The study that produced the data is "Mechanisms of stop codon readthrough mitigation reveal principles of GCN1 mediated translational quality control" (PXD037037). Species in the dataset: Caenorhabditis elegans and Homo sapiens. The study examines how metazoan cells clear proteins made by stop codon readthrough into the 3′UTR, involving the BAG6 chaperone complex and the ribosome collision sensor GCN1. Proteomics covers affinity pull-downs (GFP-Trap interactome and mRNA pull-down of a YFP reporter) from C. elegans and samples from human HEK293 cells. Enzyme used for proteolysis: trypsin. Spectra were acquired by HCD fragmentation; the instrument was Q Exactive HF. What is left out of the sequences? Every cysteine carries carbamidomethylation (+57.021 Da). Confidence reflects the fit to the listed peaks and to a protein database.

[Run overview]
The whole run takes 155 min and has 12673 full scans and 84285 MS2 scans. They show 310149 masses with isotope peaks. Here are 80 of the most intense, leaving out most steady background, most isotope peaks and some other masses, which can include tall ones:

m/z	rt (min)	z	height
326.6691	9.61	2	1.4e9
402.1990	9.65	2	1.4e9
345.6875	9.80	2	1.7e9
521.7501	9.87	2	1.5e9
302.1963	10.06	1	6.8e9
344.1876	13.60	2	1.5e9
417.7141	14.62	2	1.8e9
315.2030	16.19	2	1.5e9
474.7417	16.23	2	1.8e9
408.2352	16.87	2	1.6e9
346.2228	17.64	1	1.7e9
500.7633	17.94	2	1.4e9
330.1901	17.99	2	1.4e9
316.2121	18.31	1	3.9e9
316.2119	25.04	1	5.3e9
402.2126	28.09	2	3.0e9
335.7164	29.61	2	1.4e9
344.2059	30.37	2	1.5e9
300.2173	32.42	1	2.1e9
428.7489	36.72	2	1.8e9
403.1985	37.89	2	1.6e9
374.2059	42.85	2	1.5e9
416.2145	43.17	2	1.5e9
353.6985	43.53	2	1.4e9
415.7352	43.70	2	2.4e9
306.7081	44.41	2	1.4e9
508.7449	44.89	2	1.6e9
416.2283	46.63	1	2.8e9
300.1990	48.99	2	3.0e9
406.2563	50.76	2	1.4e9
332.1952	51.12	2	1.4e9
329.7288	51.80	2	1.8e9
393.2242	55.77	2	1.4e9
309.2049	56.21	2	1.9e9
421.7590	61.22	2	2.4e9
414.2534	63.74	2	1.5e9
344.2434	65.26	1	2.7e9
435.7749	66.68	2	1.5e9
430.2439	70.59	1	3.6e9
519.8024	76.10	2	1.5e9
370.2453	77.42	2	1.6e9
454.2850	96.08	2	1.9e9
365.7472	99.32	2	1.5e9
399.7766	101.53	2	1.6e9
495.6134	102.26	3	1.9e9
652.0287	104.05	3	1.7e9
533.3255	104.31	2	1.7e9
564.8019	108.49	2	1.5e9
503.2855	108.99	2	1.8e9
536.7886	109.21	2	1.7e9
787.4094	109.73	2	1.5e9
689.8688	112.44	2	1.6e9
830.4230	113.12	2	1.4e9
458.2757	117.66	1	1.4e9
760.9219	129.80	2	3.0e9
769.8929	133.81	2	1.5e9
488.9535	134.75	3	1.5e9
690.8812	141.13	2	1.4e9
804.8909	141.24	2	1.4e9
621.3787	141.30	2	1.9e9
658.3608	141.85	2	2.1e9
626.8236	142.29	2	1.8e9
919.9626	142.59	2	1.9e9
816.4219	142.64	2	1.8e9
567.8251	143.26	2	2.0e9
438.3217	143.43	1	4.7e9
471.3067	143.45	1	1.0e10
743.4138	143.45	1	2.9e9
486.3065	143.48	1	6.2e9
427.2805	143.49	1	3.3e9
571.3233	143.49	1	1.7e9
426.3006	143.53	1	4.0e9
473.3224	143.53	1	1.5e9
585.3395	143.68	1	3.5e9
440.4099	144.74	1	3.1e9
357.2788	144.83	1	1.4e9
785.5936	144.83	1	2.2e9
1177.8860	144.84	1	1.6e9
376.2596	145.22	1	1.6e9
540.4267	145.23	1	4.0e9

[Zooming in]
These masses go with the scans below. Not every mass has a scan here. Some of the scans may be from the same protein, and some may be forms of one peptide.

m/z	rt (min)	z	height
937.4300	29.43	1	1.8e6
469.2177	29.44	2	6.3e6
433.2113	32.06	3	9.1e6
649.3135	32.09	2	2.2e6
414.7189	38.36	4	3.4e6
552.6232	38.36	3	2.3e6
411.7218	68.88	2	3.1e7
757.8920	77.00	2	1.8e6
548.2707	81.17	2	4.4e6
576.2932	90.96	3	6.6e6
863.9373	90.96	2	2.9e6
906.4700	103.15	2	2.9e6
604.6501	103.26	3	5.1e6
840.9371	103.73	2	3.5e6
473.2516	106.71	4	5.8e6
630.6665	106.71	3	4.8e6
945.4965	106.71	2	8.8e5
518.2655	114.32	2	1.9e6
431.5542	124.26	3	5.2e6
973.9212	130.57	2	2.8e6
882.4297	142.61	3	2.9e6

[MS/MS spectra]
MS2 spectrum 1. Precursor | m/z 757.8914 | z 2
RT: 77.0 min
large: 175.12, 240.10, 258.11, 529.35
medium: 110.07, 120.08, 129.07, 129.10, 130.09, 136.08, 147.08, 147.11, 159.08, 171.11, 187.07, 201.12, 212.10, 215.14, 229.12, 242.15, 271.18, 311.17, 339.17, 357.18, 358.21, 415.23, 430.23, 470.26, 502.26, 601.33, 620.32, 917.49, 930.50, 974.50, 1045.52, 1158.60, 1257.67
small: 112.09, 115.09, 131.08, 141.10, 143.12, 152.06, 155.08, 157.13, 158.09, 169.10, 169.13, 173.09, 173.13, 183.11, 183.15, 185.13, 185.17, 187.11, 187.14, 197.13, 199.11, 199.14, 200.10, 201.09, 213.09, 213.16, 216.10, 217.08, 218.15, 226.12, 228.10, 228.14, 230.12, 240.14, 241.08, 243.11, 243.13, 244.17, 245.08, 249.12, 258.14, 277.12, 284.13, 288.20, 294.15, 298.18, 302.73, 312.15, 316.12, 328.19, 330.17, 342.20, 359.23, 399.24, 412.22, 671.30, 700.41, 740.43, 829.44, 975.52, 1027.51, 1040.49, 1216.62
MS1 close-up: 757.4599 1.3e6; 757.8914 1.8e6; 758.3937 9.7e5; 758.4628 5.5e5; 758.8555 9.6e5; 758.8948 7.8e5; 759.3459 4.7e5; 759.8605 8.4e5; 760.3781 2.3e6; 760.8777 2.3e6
Possible identities:
#1 EQVLDTEVVSGPNK (confident)
Fragment matches: 129.10 -> y1-H2O+, 130.09 -> y1-NH3+, 147.11 -> y1+, 230.12 -> a2+, 240.10 -> b2-H2O+, 241.08 -> b2-NH3+, 258.11 -> b2+, 339.17 -> b3-H2O+, 357.18 -> b3+, 358.21 -> y3+, 415.23 -> y4+, 470.26 -> b4+, 502.26 -> y5+, 601.33 -> y6+, 829.44 -> y8+, 930.50 -> y9+, 1027.51 -> y10-H2O+, 1045.52 -> y10+, 1158.60 -> y11+, 1257.67 -> y12+

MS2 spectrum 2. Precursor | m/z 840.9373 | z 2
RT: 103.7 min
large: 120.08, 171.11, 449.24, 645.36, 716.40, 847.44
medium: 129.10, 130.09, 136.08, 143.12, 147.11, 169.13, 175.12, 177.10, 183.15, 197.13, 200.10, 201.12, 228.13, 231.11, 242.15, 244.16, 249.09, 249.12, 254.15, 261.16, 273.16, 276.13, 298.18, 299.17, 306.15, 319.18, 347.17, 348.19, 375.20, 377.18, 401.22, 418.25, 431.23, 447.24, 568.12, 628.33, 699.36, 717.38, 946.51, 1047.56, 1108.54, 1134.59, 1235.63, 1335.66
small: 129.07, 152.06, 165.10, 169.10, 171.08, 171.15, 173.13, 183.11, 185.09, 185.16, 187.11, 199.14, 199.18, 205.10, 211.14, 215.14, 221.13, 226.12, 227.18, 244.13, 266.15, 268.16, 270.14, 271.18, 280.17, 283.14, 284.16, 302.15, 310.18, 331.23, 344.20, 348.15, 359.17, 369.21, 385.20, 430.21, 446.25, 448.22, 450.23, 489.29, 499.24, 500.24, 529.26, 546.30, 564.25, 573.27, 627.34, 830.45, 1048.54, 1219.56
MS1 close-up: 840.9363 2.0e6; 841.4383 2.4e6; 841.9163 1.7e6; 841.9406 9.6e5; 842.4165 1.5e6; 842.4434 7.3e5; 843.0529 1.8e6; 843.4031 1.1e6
Possible identities:
#1 VAAGFTSTVMAPVTSNK (confident)
Fragment matches: 120.08 -> imm. F, 129.07 -> internal-AG, 129.10 -> y1-H2O+, 130.09 -> y1-NH3+, 143.12 -> a2+, 147.11 -> y1+, 169.10 -> internal-AP, 169.13 -> internal-PV-CO, 171.11 -> b2+, 173.13 -> internal-TV-CO, 177.10 -> internal-GF-CO, 183.11 -> internal-TV-H2O, 197.13 -> internal-PV, 200.10 -> internal-AAG, 201.12 -> internal-TV, 205.10 -> internal-GF, 221.13 -> internal-FT-CO, 231.11 -> internal-FT-H2O, 242.15 -> b3+, 244.13 -> y2-NH3+, 249.12 -> internal-FT, 261.16 -> y2+, 268.16 -> internal-APV, 271.18 -> a4+, 276.13 -> internal-AGF, 280.17 -> internal-PVT-H2O, 298.18 -> internal-PVT, 299.17 -> b4+, 306.15 -> internal-GFT, 347.17 -> internal-AAGF, 348.19 -> y3+, 369.21 -> internal-APVT, 377.18 -> internal-AGFT, 418.25 -> a5+, 431.23 -> y4-H2O+, 446.25 -> b5+, 449.24 -> y4+, 627.34 -> y6-H2O+, 628.33 -> y6-NH3+, 645.36 -> y6+, 716.40 -> y7+, 847.44 -> y8+, 946.51 -> y9+, 1047.56 -> y10+, 1134.59 -> y11+, 1235.63 -> y12+

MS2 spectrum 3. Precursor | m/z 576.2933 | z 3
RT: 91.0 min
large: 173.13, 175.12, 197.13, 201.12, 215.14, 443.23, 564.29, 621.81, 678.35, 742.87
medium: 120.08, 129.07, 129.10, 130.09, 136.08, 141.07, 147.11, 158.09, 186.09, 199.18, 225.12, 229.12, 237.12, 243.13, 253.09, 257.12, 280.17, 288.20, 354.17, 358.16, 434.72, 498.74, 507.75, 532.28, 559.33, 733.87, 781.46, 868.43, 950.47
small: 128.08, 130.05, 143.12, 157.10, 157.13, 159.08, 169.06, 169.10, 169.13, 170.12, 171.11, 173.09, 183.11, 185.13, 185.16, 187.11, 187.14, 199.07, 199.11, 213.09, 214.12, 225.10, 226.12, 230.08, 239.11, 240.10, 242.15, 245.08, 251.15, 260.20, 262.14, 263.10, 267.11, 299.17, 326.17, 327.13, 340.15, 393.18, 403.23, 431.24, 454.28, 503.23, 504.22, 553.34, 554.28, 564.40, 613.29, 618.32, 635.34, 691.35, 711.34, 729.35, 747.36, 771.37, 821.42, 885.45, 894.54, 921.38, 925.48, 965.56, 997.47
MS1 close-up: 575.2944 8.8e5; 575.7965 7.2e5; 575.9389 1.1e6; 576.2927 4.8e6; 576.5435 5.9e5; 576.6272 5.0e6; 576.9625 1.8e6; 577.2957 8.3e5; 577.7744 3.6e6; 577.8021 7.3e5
Possible identities:
#1 EIELDIEPNDRVER (confident)
Fragment matches: 158.09 -> y1-NH3+, 175.12 -> y1+, 201.12 -> internal-LD-CO, 215.14 -> a2+, 225.12 -> b2-H2O+, 229.12 -> internal-LD, 230.08 -> internal-ND, 243.13 -> b2+, 280.17 -> y4++, 327.13 -> internal-PND, 340.15 -> internal-ELD-H2O, 354.17 -> b3-H2O+, 358.16 -> internal-ELD, 403.23 -> y3+, 434.72 -> y7-NH3++, 443.23 -> y7++, 498.74 -> y8-H2O++, 507.75 -> y8++, 559.33 -> y4+, 564.29 -> y9++, 613.29 -> y10-NH3++, 621.81 -> y10++, 678.35 -> y11++, 711.34 -> internal-PNDRVE, 733.87 -> y12-H2O++, 742.87 -> y12++, 771.37 -> y6-NH3+, 868.43 -> y7-NH3+, 885.45 -> y7+, 997.47 -> y8-NH3+
Probable co-eluting peptide: NAAIDLVGHLK [z=2] - 147.11 -> y1+, 186.09 -> b2+, 257.12 -> b3+, 260.20 -> y2+, 454.28 -> y4+, 553.34 -> y5+, 781.46 -> y7+, 894.54 -> y8+

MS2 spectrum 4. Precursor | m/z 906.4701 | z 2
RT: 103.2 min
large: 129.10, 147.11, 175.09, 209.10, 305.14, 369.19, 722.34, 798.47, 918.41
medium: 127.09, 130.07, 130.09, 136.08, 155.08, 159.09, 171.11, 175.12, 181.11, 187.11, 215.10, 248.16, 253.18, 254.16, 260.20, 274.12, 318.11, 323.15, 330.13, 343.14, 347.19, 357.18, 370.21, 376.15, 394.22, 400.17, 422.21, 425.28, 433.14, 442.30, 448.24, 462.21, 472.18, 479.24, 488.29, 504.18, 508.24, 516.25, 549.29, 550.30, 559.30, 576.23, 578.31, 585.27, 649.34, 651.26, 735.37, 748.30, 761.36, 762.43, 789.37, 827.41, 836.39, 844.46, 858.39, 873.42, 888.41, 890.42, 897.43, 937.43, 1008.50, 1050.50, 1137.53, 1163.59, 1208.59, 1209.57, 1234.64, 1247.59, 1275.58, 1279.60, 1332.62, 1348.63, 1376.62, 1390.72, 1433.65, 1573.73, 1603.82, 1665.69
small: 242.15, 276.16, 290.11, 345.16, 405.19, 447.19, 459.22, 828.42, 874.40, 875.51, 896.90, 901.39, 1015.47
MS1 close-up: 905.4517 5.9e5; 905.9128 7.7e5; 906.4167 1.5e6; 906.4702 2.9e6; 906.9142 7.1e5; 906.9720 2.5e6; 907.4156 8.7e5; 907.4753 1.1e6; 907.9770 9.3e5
Possible identities:
#1 HANVGVALLTNPYDAEK (confident)
Fragment matches: 129.10 -> y1-H2O+, 130.09 -> y1-NH3+, 136.08 -> imm. Y, 147.11 -> y1+, 181.11 -> a2+, 209.10 -> b2+, 276.16 -> y2+, 305.14 -> b3-H2O+, 323.15 -> b3+, 347.19 -> y3+, 370.21 -> internal-NVGV, 376.15 -> internal-PYD, 394.22 -> a4+, 405.19 -> b4-NH3+, 422.21 -> b4+, 447.19 -> internal-PYDA, 462.21 -> y4+, 479.24 -> b5+, 576.23 -> internal-PYDAE, 578.31 -> b6+, 649.34 -> b7+, 722.34 -> y6+, 762.43 -> b8+, 836.39 -> y7+, 875.51 -> b9+, 937.43 -> y8+, 1050.50 -> y9+, 1163.59 -> y10+, 1234.64 -> y11+, 1390.72 -> y13+, 1603.82 -> y15+

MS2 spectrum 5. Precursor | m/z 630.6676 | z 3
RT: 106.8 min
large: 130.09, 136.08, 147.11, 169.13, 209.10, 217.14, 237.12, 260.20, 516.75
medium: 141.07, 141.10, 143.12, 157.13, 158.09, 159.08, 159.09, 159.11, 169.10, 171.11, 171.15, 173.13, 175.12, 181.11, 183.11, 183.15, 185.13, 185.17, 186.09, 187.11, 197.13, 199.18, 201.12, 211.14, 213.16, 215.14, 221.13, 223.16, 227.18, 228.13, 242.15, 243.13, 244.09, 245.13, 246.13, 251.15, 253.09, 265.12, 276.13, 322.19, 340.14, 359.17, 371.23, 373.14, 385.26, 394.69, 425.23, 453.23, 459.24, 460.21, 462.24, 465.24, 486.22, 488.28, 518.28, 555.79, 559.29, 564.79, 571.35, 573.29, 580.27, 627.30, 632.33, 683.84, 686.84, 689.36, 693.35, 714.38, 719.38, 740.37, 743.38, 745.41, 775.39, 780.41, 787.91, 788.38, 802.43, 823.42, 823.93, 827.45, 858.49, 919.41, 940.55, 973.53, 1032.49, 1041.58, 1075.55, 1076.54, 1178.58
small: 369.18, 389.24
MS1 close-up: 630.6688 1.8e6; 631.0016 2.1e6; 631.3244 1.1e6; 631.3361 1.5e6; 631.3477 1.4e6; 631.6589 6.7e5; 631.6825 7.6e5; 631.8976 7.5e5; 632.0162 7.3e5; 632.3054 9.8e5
Possible identities:
#1 LMAHLVDHDLINEELK (confident)
Fragment matches: 130.09 -> y1-NH3+, 147.11 -> y1+, 217.14 -> a2+, 245.13 -> b2+, 260.20 -> y2+, 322.19 -> internal-AHL, 340.14 -> internal-MAH, 371.23 -> y3-H2O+, 373.14 -> internal-NEE, 389.24 -> y3+, 425.23 -> a4+, 453.23 -> b4+, 459.24 -> b8++, 465.24 -> internal-HLVD, 486.22 -> internal-INEE, 516.75 -> b9++, 518.28 -> y4+, 555.79 -> y9++, 573.29 -> b10++, 632.33 -> y5+, 719.38 -> y12++, 745.41 -> y6+, 780.41 -> b7+, 787.91 -> y13++, 858.49 -> y7+, 973.53 -> y8+, 1032.49 -> b9+

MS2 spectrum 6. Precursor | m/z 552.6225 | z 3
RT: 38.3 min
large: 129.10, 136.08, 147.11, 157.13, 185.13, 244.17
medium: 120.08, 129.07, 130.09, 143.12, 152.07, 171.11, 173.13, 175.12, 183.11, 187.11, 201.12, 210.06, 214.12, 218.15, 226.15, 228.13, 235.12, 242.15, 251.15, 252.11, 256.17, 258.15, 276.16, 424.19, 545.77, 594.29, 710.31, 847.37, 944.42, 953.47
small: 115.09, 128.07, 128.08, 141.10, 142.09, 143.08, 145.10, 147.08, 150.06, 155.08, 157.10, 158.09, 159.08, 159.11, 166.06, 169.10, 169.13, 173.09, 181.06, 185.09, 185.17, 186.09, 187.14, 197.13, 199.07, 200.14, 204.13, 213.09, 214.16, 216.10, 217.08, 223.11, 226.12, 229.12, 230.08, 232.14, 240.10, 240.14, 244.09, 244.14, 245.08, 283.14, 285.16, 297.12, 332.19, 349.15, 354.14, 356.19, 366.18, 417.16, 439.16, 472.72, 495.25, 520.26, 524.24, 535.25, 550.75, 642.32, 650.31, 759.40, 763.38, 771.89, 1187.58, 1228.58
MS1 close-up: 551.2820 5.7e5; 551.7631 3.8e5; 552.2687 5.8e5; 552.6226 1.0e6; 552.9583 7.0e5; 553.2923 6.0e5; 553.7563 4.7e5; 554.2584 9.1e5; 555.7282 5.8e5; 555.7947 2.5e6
Possible identities:
#1 IAAVNPHGEGIHTDPK (confident)
Fragment matches: 129.10 -> y1-H2O+, 130.09 -> y1-NH3+, 147.11 -> y1+, 157.13 -> a2+, 185.13 -> b2+, 226.15 -> y2-H2O+, 242.15 -> internal-AAV, 244.09 -> internal-GEG, 244.17 -> y2+, 256.17 -> b3+, 285.16 -> internal-AVN, 356.19 -> internal-AAVN, 545.77 -> y10++, 594.29 -> y11++, 763.38 -> y15-NH3++, 771.89 -> y15++, 953.47 -> y9+, 1187.58 -> y11+

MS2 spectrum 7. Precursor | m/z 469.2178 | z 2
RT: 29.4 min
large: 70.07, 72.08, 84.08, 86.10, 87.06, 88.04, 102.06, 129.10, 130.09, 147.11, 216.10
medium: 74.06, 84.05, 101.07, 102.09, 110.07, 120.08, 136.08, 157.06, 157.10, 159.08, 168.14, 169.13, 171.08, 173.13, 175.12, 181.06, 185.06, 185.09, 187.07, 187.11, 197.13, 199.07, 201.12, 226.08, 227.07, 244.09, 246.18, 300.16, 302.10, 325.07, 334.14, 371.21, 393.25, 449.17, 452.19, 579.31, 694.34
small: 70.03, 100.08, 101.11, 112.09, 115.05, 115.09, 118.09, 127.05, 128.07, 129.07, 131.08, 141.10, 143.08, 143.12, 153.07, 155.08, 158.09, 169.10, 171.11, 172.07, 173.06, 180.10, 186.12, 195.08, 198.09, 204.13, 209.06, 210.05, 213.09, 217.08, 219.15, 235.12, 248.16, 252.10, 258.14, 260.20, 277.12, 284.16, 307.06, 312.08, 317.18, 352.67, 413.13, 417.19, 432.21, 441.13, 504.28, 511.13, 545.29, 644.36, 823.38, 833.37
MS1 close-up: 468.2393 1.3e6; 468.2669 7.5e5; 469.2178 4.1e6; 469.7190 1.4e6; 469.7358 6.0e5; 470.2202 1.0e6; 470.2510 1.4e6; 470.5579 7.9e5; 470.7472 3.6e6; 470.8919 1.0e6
Possible identities:
#1 NEDGEFVK (confident)
Fragment matches: 72.08 -> imm. V, 84.05 -> imm. E-H2O, 84.08 -> imm. K-NH3, 87.06 -> a1+, 88.04 -> imm. D, 101.11 -> imm. K, 102.06 -> imm. E, 120.08 -> imm. F, 129.10 -> y1-H2O+, 130.09 -> y1-NH3+, 147.11 -> y1+, 216.10 -> a2+, 226.08 -> b2-H2O+, 227.07 -> b2-NH3+, 244.09 -> b2+, 246.18 -> y2+, 302.10 -> internal-EDG, 334.14 -> internal-GEF, 393.25 -> y3+, 449.17 -> internal-DGEF, 504.28 -> y4-H2O+, 579.31 -> y5+, 694.34 -> y6+, 823.38 -> y7+

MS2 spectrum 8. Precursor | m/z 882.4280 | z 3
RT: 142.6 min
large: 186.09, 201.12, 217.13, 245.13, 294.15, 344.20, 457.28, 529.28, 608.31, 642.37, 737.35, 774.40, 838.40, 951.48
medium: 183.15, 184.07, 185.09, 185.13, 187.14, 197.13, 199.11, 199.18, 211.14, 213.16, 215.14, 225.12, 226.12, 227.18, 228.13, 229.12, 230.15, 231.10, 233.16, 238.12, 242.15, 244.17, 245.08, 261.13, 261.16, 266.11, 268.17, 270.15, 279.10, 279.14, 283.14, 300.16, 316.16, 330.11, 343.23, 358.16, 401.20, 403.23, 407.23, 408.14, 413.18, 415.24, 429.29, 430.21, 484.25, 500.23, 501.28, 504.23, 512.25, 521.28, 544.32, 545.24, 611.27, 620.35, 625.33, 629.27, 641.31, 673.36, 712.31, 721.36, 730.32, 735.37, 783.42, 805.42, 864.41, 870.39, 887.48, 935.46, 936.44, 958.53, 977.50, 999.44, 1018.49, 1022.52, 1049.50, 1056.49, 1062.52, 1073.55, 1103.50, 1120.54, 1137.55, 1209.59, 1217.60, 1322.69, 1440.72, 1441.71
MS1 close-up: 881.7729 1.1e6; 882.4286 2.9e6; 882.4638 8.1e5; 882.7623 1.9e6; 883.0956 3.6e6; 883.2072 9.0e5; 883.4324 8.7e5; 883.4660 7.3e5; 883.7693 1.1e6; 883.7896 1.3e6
Possible identities:
#1 NAPFVIYDEATSSLDAITESNIM[Oxidation]K (confident)
Fragment matches: 186.09 -> b2+, 230.15 -> y2-CH4SO+, 266.11 -> b3-NH3+, 283.14 -> b3+, 294.15 -> y2+, 300.16 -> internal-LDA, 343.23 -> y3-CH4SO+, 344.20 -> internal-PFV, 401.20 -> internal-DAIT, 407.23 -> y3+, 408.14 -> internal-YDE, 413.18 -> b4-NH3+, 415.24 -> internal-APFV, 430.21 -> b4+, 457.28 -> internal-PFVI, 501.28 -> a5+, 512.25 -> b5-NH3+, 521.28 -> y4+, 529.28 -> b5+, 608.31 -> y5+, 625.33 -> b6-NH3+, 642.37 -> b6+, 673.36 -> y6-CH4SO+, 735.37 -> internal-PFVIYD, 737.35 -> y6+, 774.40 -> y7-CH4SO+, 805.42 -> b7+, 838.40 -> y7+, 887.48 -> y8-CH4SO+, 951.48 -> y8+, 1022.52 -> y9+, 1049.50 -> b9+, 1073.55 -> y10-CH4SO+, 1103.50 -> b10-NH3+, 1120.54 -> b10+, 1137.55 -> y10+

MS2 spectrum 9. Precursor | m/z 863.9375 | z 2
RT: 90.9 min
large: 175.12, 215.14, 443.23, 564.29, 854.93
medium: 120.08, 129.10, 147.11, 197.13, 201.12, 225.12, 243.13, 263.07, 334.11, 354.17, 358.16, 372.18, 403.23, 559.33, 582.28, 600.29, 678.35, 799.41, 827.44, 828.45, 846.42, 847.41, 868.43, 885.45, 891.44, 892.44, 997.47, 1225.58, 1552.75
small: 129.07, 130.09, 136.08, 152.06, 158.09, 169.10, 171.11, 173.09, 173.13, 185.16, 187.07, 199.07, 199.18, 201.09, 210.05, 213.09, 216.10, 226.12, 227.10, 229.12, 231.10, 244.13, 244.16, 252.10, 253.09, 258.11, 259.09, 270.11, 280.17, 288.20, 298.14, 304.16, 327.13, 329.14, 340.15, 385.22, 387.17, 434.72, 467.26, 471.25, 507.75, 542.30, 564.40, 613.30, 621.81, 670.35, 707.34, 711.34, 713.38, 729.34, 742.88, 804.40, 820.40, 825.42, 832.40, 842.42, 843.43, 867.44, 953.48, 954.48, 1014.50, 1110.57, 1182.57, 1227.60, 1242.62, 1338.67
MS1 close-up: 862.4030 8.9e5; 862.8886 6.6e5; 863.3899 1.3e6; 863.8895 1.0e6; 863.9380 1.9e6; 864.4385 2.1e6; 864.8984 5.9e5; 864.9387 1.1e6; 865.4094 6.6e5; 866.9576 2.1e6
The same neutral mass as scan 3, in a different charge state and at about the same time. Recurring here: that scan's y4+, y7+, y7++, y8++, y9++, y10++, y11++ and y12++.
Possible identities:
#1 EIELDIEPNDRVER (confident)
Fragment matches: 158.09 -> y1-NH3+, 175.12 -> y1+, 201.12 -> internal-LD-CO, 215.14 -> a2+, 225.12 -> b2-H2O+, 227.10 -> internal-EP, 229.12 -> internal-LD, 243.13 -> b2+, 304.16 -> y2+, 327.13 -> internal-PND, 340.15 -> internal-ELD-H2O, 354.17 -> b3-H2O+, 358.16 -> internal-ELD, 372.18 -> b3+, 385.22 -> y3-H2O+, 403.23 -> y3+, 434.72 -> y7-NH3++, 443.23 -> y7++, 467.26 -> b4-H2O+, 471.25 -> internal-IELD, 507.75 -> y8++, 542.30 -> y4-NH3+, 559.33 -> y4+, 564.29 -> y9++, 582.28 -> b5-H2O+, 600.29 -> b5+, 613.30 -> y10-NH3++, 621.81 -> y10++, 678.35 -> y11++, 713.38 -> b6+, 742.88 -> y12++, 799.41 -> y13++, 842.42 -> b7+, 854.93 -> prec-H2O++, 867.44 -> y7-H2O+, 868.43 -> y7-NH3+, 885.45 -> y7+, 997.47 -> y8-NH3+, 1014.50 -> y8+, 1110.57 -> y9-NH3+, 1225.58 -> y10-NH3+, 1242.62 -> y10+, 1338.67 -> y11-NH3+, 1552.75 -> b13+

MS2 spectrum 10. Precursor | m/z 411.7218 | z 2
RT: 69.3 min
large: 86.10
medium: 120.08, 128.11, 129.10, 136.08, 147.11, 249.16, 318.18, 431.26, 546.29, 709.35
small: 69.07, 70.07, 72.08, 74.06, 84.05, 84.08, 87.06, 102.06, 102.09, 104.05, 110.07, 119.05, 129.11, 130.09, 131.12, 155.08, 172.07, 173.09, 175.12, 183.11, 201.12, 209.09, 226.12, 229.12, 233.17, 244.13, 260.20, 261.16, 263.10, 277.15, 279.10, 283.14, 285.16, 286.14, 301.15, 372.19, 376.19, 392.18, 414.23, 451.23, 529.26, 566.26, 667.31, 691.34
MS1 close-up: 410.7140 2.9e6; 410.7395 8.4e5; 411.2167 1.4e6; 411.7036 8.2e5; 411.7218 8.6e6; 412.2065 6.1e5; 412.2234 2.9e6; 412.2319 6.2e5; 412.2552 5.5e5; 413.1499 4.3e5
Possible identities:
#1 YLLGDNK (tentative)
Fragment matches: 84.08 -> imm. K-NH3, 86.10 -> imm. L/I, 87.06 -> imm. N, 129.10 -> y1-H2O+, 130.09 -> y1-NH3+, 136.08 -> imm. Y, 147.11 -> y1+, 244.13 -> y2-NH3+, 249.16 -> a2+, 261.16 -> y2+, 277.15 -> b2+, 286.14 -> internal-LGD, 376.19 -> y3+, 529.26 -> y5-NH3+, 546.29 -> y5+

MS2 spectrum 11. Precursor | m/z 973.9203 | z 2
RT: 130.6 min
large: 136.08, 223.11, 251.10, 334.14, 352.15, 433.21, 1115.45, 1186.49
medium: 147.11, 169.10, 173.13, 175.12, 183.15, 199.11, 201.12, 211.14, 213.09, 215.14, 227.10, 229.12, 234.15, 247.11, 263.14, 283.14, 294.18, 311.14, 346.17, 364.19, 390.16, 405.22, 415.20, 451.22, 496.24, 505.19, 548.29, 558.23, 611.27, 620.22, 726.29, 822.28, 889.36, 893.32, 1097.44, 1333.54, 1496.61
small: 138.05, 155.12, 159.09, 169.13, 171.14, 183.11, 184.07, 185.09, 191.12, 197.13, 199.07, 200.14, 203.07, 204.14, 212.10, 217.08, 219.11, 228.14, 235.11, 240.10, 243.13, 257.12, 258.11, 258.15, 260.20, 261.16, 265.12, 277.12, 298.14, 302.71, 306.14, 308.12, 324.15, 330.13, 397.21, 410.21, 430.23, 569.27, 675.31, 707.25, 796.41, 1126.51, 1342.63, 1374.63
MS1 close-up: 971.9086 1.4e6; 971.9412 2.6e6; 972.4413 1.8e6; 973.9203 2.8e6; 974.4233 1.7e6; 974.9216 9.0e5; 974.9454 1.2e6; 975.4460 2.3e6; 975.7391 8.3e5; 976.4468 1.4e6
Possible identities:
#1 SYTVYFAPEYDDSDFK (confident)
Fragment matches: 136.08 -> imm. Y, 147.11 -> y1+, 169.10 -> internal-AP, 173.13 -> internal-TV-CO, 183.11 -> internal-TV-H2O, 191.12 -> internal-FA-CO, 199.11 -> internal-PE-CO, 201.12 -> internal-TV, 203.07 -> internal-DS, 219.11 -> internal-FA, 223.11 -> a2+, 227.10 -> internal-PE, 247.11 -> internal-YT-H2O, 251.10 -> b2+, 263.14 -> internal-VY, 265.12 -> internal-YT, 283.14 -> internal-YF-CO, 294.18 -> y2+, 298.14 -> internal-APE, 311.14 -> internal-YF, 324.15 -> a3+, 334.14 -> b3-H2O+, 346.17 -> internal-YTV-H2O, 352.15 -> b3+, 364.19 -> internal-YTV, 390.16 -> internal-PEY, 410.21 -> internal-VYF, 433.21 -> b4-H2O+, 451.22 -> b4+, 496.24 -> y4+, 505.19 -> internal-PEYD, 558.23 -> y9++, 611.27 -> y5+, 707.25 -> internal-PEYDDS, 726.29 -> y6+, 889.36 -> y7+, 1097.44 -> y9-H2O+, 1115.45 -> y9+, 1186.49 -> y10+, 1333.54 -> y11+, 1496.61 -> y12+

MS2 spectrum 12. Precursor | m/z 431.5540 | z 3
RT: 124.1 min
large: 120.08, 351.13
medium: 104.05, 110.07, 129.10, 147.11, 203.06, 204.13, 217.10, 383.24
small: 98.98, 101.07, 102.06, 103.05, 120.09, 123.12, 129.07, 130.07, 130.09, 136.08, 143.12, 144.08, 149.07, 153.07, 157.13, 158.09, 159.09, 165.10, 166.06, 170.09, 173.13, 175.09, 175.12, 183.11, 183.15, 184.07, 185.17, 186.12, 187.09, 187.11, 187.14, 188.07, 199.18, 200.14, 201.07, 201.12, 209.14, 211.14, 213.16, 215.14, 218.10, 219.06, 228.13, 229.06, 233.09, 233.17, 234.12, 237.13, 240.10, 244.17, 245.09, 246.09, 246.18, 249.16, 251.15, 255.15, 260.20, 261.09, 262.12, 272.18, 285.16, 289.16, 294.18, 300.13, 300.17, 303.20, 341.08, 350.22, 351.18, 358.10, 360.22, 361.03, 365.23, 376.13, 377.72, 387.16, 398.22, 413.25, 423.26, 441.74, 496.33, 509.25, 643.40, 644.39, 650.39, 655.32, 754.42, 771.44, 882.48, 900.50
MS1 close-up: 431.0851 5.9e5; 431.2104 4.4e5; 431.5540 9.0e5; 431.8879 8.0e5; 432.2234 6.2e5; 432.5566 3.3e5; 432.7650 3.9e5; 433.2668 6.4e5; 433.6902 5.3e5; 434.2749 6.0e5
Possible identities:
#1 FNMEQFLHVK (confident)
Fragment matches: 101.07 -> imm. Q, 102.06 -> imm. E, 104.05 -> imm. M, 110.07 -> imm. H, 120.08 -> imm. F, 129.10 -> y1-H2O+, 130.09 -> y1-NH3+, 147.11 -> y1+, 209.14 -> internal-HV-CO, 218.10 -> internal-NM-CO, 233.09 -> internal-ME-CO, 234.12 -> a2+, 237.13 -> internal-HV, 245.09 -> b2-NH3+, 246.09 -> internal-NM, 246.18 -> y2+, 251.15 -> internal-LH, 261.09 -> internal-ME, 262.12 -> b2+, 350.22 -> internal-LHV, 365.23 -> y3-H2O+, 376.13 -> b3-NH3+, 377.72 -> y6-NH3++, 383.24 -> y3+, 398.22 -> internal-FLH, 441.74 -> y7-H2O++, 496.33 -> y4+, 643.40 -> y5+, 754.42 -> y6-NH3+, 771.44 -> y6+, 882.48 -> y7-H2O+, 900.50 -> y7+

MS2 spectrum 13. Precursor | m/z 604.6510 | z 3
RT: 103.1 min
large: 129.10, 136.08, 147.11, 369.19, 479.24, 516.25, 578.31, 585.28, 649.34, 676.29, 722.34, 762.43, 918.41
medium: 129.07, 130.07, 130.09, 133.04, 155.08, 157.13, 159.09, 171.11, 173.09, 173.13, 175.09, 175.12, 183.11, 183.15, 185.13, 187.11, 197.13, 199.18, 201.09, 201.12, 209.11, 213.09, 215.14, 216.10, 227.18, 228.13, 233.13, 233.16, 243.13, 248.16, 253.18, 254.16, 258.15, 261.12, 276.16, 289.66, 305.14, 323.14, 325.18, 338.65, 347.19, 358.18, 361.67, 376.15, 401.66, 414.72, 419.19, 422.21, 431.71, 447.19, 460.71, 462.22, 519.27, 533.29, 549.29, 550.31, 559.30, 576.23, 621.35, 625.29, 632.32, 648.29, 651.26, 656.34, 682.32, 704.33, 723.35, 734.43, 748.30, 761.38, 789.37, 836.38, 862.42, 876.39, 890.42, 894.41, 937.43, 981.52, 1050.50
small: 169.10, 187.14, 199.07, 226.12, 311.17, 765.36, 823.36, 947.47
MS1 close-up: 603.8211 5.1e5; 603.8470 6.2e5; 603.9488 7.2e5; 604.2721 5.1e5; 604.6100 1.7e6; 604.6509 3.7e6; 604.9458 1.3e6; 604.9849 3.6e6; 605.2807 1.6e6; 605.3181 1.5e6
Same neutral mass as scan 4, at another charge and at about the same time. Recurring here: scan 4's y1+, y2+, y3+, y4+, y6+, y7+, y8+ and y9+.
Possible identities:
#1 HANVGVALLTNPYDAEK (confident)
Fragment matches: 129.10 -> y1-H2O+, 130.07 -> y2-NH3++, 130.09 -> y1-NH3+, 136.08 -> imm. Y, 147.11 -> y1+, 157.13 -> internal-AL-CO, 171.11 -> internal-VA, 173.09 -> internal-AE-CO, 185.13 -> internal-AL, 187.14 -> internal-LT-CO, 197.13 -> internal-LT-H2O, 199.18 -> internal-LL-CO, 201.09 -> internal-AE, 209.11 -> b2+, 215.14 -> internal-LT, 216.10 -> internal-TN, 227.18 -> internal-LL, 228.13 -> internal-GVA, 233.13 -> internal-PY-CO, 258.15 -> y2-H2O+, 261.12 -> internal-PY, 276.16 -> y2+, 289.66 -> b6++, 305.14 -> b3-H2O+, 323.14 -> b3+, 325.18 -> b7++, 347.19 -> y3+, 361.67 -> y6++, 376.15 -> internal-PYD, 422.21 -> b4+, 447.19 -> internal-PYDA, 462.22 -> y4+, 479.24 -> b5+, 550.31 -> a6+, 576.23 -> internal-PYDAE, 578.31 -> b6+, 621.35 -> a7+, 625.29 -> y5+, 632.32 -> b7-NH3+, 649.34 -> b7+, 704.33 -> y6-H2O+, 722.34 -> y6+, 734.43 -> a8+, 762.43 -> b8+, 836.38 -> y7+, 937.43 -> y8+, 1050.50 -> y9+

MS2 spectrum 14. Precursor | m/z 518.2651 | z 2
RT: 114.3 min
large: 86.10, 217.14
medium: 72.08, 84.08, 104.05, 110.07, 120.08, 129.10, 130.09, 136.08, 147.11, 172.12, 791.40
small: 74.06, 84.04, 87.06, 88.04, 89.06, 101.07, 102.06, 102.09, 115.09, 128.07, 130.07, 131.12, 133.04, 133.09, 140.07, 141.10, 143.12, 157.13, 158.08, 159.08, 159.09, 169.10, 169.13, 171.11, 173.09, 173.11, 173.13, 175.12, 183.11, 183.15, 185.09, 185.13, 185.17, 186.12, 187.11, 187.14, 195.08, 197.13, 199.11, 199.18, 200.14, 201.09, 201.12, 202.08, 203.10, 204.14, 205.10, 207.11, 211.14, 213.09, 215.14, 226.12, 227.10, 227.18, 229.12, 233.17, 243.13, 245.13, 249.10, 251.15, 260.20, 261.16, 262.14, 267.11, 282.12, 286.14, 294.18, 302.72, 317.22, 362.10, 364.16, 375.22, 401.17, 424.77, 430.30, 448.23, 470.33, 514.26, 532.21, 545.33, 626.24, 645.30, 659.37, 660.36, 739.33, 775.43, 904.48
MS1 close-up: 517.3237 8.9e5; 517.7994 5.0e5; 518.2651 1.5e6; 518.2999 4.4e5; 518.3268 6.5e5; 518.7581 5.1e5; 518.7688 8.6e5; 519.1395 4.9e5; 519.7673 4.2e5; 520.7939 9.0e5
Possible identities:
#1 MLMDDLGIK (confident)
Fragment matches: 84.08 -> imm. K-NH3, 86.10 -> imm. L/I, 88.04 -> imm. D, 104.05 -> imm. M, 129.10 -> y1-H2O+, 130.09 -> y1-NH3+, 143.12 -> internal-LG-CO, 147.11 -> y1+, 171.11 -> internal-LG, 201.12 -> internal-DL-CO, 217.14 -> a2+, 229.12 -> internal-DL, 245.13 -> b2+, 260.20 -> y2+, 317.22 -> y3+, 362.10 -> internal-MDD, 401.17 -> internal-DDLG, 430.30 -> y4+, 545.33 -> y5+, 660.36 -> y6+, 791.40 -> y7+, 904.48 -> y8+

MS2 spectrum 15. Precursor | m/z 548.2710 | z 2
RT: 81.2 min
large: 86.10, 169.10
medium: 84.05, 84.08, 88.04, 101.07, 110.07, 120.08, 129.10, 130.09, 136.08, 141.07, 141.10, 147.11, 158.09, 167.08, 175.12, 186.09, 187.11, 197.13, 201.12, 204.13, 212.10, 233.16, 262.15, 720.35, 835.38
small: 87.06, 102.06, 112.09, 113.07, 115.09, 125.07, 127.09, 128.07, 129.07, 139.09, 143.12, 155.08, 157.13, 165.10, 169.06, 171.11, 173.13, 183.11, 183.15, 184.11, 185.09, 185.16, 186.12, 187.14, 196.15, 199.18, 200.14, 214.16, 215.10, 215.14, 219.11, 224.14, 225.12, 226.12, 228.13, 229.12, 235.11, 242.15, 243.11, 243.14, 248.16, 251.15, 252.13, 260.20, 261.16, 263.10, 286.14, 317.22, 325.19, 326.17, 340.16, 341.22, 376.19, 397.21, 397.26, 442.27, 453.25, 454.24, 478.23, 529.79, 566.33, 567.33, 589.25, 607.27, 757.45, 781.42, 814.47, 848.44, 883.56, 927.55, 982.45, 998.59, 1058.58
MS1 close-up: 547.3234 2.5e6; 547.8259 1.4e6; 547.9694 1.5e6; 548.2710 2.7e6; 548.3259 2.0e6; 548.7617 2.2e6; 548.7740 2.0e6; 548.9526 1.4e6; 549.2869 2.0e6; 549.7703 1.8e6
Possible identities:
#1 IFDIETDSR (confident)
Fragment matches: 84.05 -> imm. E-H2O, 86.10 -> imm. L/I, 88.04 -> imm. D, 102.06 -> imm. E, 112.09 -> imm. R-NH3, 120.08 -> imm. F, 158.09 -> y1-NH3+, 175.12 -> y1+, 233.16 -> a2+, 261.16 -> b2+, 262.15 -> y2+, 376.19 -> b3+, 478.23 -> y4+, 589.25 -> y5-H2O+, 607.27 -> y5+, 720.35 -> y6+, 835.38 -> y7+, 982.45 -> y8+

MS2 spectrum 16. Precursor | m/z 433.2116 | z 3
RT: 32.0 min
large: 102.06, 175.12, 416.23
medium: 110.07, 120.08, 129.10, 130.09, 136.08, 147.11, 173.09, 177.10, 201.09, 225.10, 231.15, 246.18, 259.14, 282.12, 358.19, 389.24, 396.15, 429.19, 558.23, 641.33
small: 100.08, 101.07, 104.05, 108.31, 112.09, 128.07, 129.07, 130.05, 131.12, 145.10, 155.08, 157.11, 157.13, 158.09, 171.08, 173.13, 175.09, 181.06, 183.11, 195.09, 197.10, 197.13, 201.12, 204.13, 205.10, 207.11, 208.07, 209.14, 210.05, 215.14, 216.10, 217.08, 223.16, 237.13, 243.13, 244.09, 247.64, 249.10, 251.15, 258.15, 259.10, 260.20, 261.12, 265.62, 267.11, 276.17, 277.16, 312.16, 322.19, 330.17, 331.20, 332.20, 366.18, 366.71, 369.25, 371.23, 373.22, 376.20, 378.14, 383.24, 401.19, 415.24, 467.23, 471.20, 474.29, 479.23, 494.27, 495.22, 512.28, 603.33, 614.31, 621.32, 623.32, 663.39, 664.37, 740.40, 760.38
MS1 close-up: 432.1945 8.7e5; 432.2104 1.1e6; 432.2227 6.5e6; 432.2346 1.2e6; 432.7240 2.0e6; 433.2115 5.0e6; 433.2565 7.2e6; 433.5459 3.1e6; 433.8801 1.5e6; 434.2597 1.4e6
Possible identities:
#1 SHGFEVEEHVK (confident)
Fragment matches: 102.06 -> imm. E, 110.07 -> imm. H, 120.08 -> imm. F, 129.10 -> y1-H2O+, 130.09 -> y1-NH3+, 147.11 -> y1+, 197.10 -> a2+, 225.10 -> b2+, 246.18 -> y2+, 247.64 -> y4-H2O++, 282.12 -> b3+, 312.16 -> y5-H2O++, 366.18 -> internal-EHV, 378.14 -> internal-EEH-H2O, 383.24 -> y3+, 396.15 -> internal-EEH, 401.19 -> a4+, 429.19 -> b4+, 471.20 -> internal-HGFE, 494.27 -> y4-H2O+, 495.22 -> internal-VEEH, 512.28 -> y4+, 558.23 -> b5+, 623.32 -> y5-H2O+, 641.33 -> y5+, 740.40 -> y6+

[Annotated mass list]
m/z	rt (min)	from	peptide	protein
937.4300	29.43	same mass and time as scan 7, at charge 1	NEDGEFVK	dig-1
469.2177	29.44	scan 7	NEDGEFVK	dig-1
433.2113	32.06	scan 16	SHGFEVEEHVK	catp-8
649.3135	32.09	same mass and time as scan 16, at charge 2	SHGFEVEEHVK	catp-8
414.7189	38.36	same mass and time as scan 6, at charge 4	IAAVNPHGEGIHTDPK	dig-1
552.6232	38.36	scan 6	IAAVNPHGEGIHTDPK	dig-1
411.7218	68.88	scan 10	YLLGDNK (uncertain)	catp-8, if the peptide is right
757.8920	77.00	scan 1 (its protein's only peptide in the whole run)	EQVLDTEVVSGPNK	ogt-1 (rests on one peptide)
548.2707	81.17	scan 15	IFDIETDSR	catp-8
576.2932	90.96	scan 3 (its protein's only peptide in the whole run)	EIELDIEPNDRVER	ned-8 (rests on one peptide)
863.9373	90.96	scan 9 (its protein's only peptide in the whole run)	EIELDIEPNDRVER	ned-8 (rests on one peptide)
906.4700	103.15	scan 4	HANVGVALLTNPYDAEK	catp-8
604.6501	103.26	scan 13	HANVGVALLTNPYDAEK	catp-8
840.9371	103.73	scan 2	VAAGFTSTVMAPVTSNK	cyn-4
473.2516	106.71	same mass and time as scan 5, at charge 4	LMAHLVDHDLINEELK	26S proteasome non-ATPase regulatory subunit 5 (Q20058)
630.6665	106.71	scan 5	LMAHLVDHDLINEELK	26S proteasome non-ATPase regulatory subunit 5 (Q20058)
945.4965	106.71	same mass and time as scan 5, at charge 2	LMAHLVDHDLINEELK	26S proteasome non-ATPase regulatory subunit 5 (Q20058)
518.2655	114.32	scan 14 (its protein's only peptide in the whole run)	MLMDDLGIK	C30F12.2 (rests on one peptide)
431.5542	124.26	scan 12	FNMEQFLHVK	cyn-4
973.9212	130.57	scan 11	SYTVYFAPEYDDSDFK	dig-1
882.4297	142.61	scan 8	NAPFVIYDEATSSLDAITESNIM[Oxidation]K	abtm-1

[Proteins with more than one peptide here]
- Scans 2 and 12: 2 peptides of Peptidyl-prolyl cis-trans isomerase 4 (cyn-4, P52012). These scans cover residues 170-179 and 246-262 of its 523 residues.
- Scans 4, 13, 15 and 16: 3 peptides of Probable manganese-transporting ATPase catp-8 (catp-8, P90747). These scans cover residues 155-165, 321-329 and 832-848 of its 1178 residues. Scan 10 may belong here too.
- Scans 6, 7 and 11: 3 peptides of Mesocentin (dig-1, Q09165). These scans cover residues 1070-1085, 1127-1142 and 6947-6954 of its 13100 residues.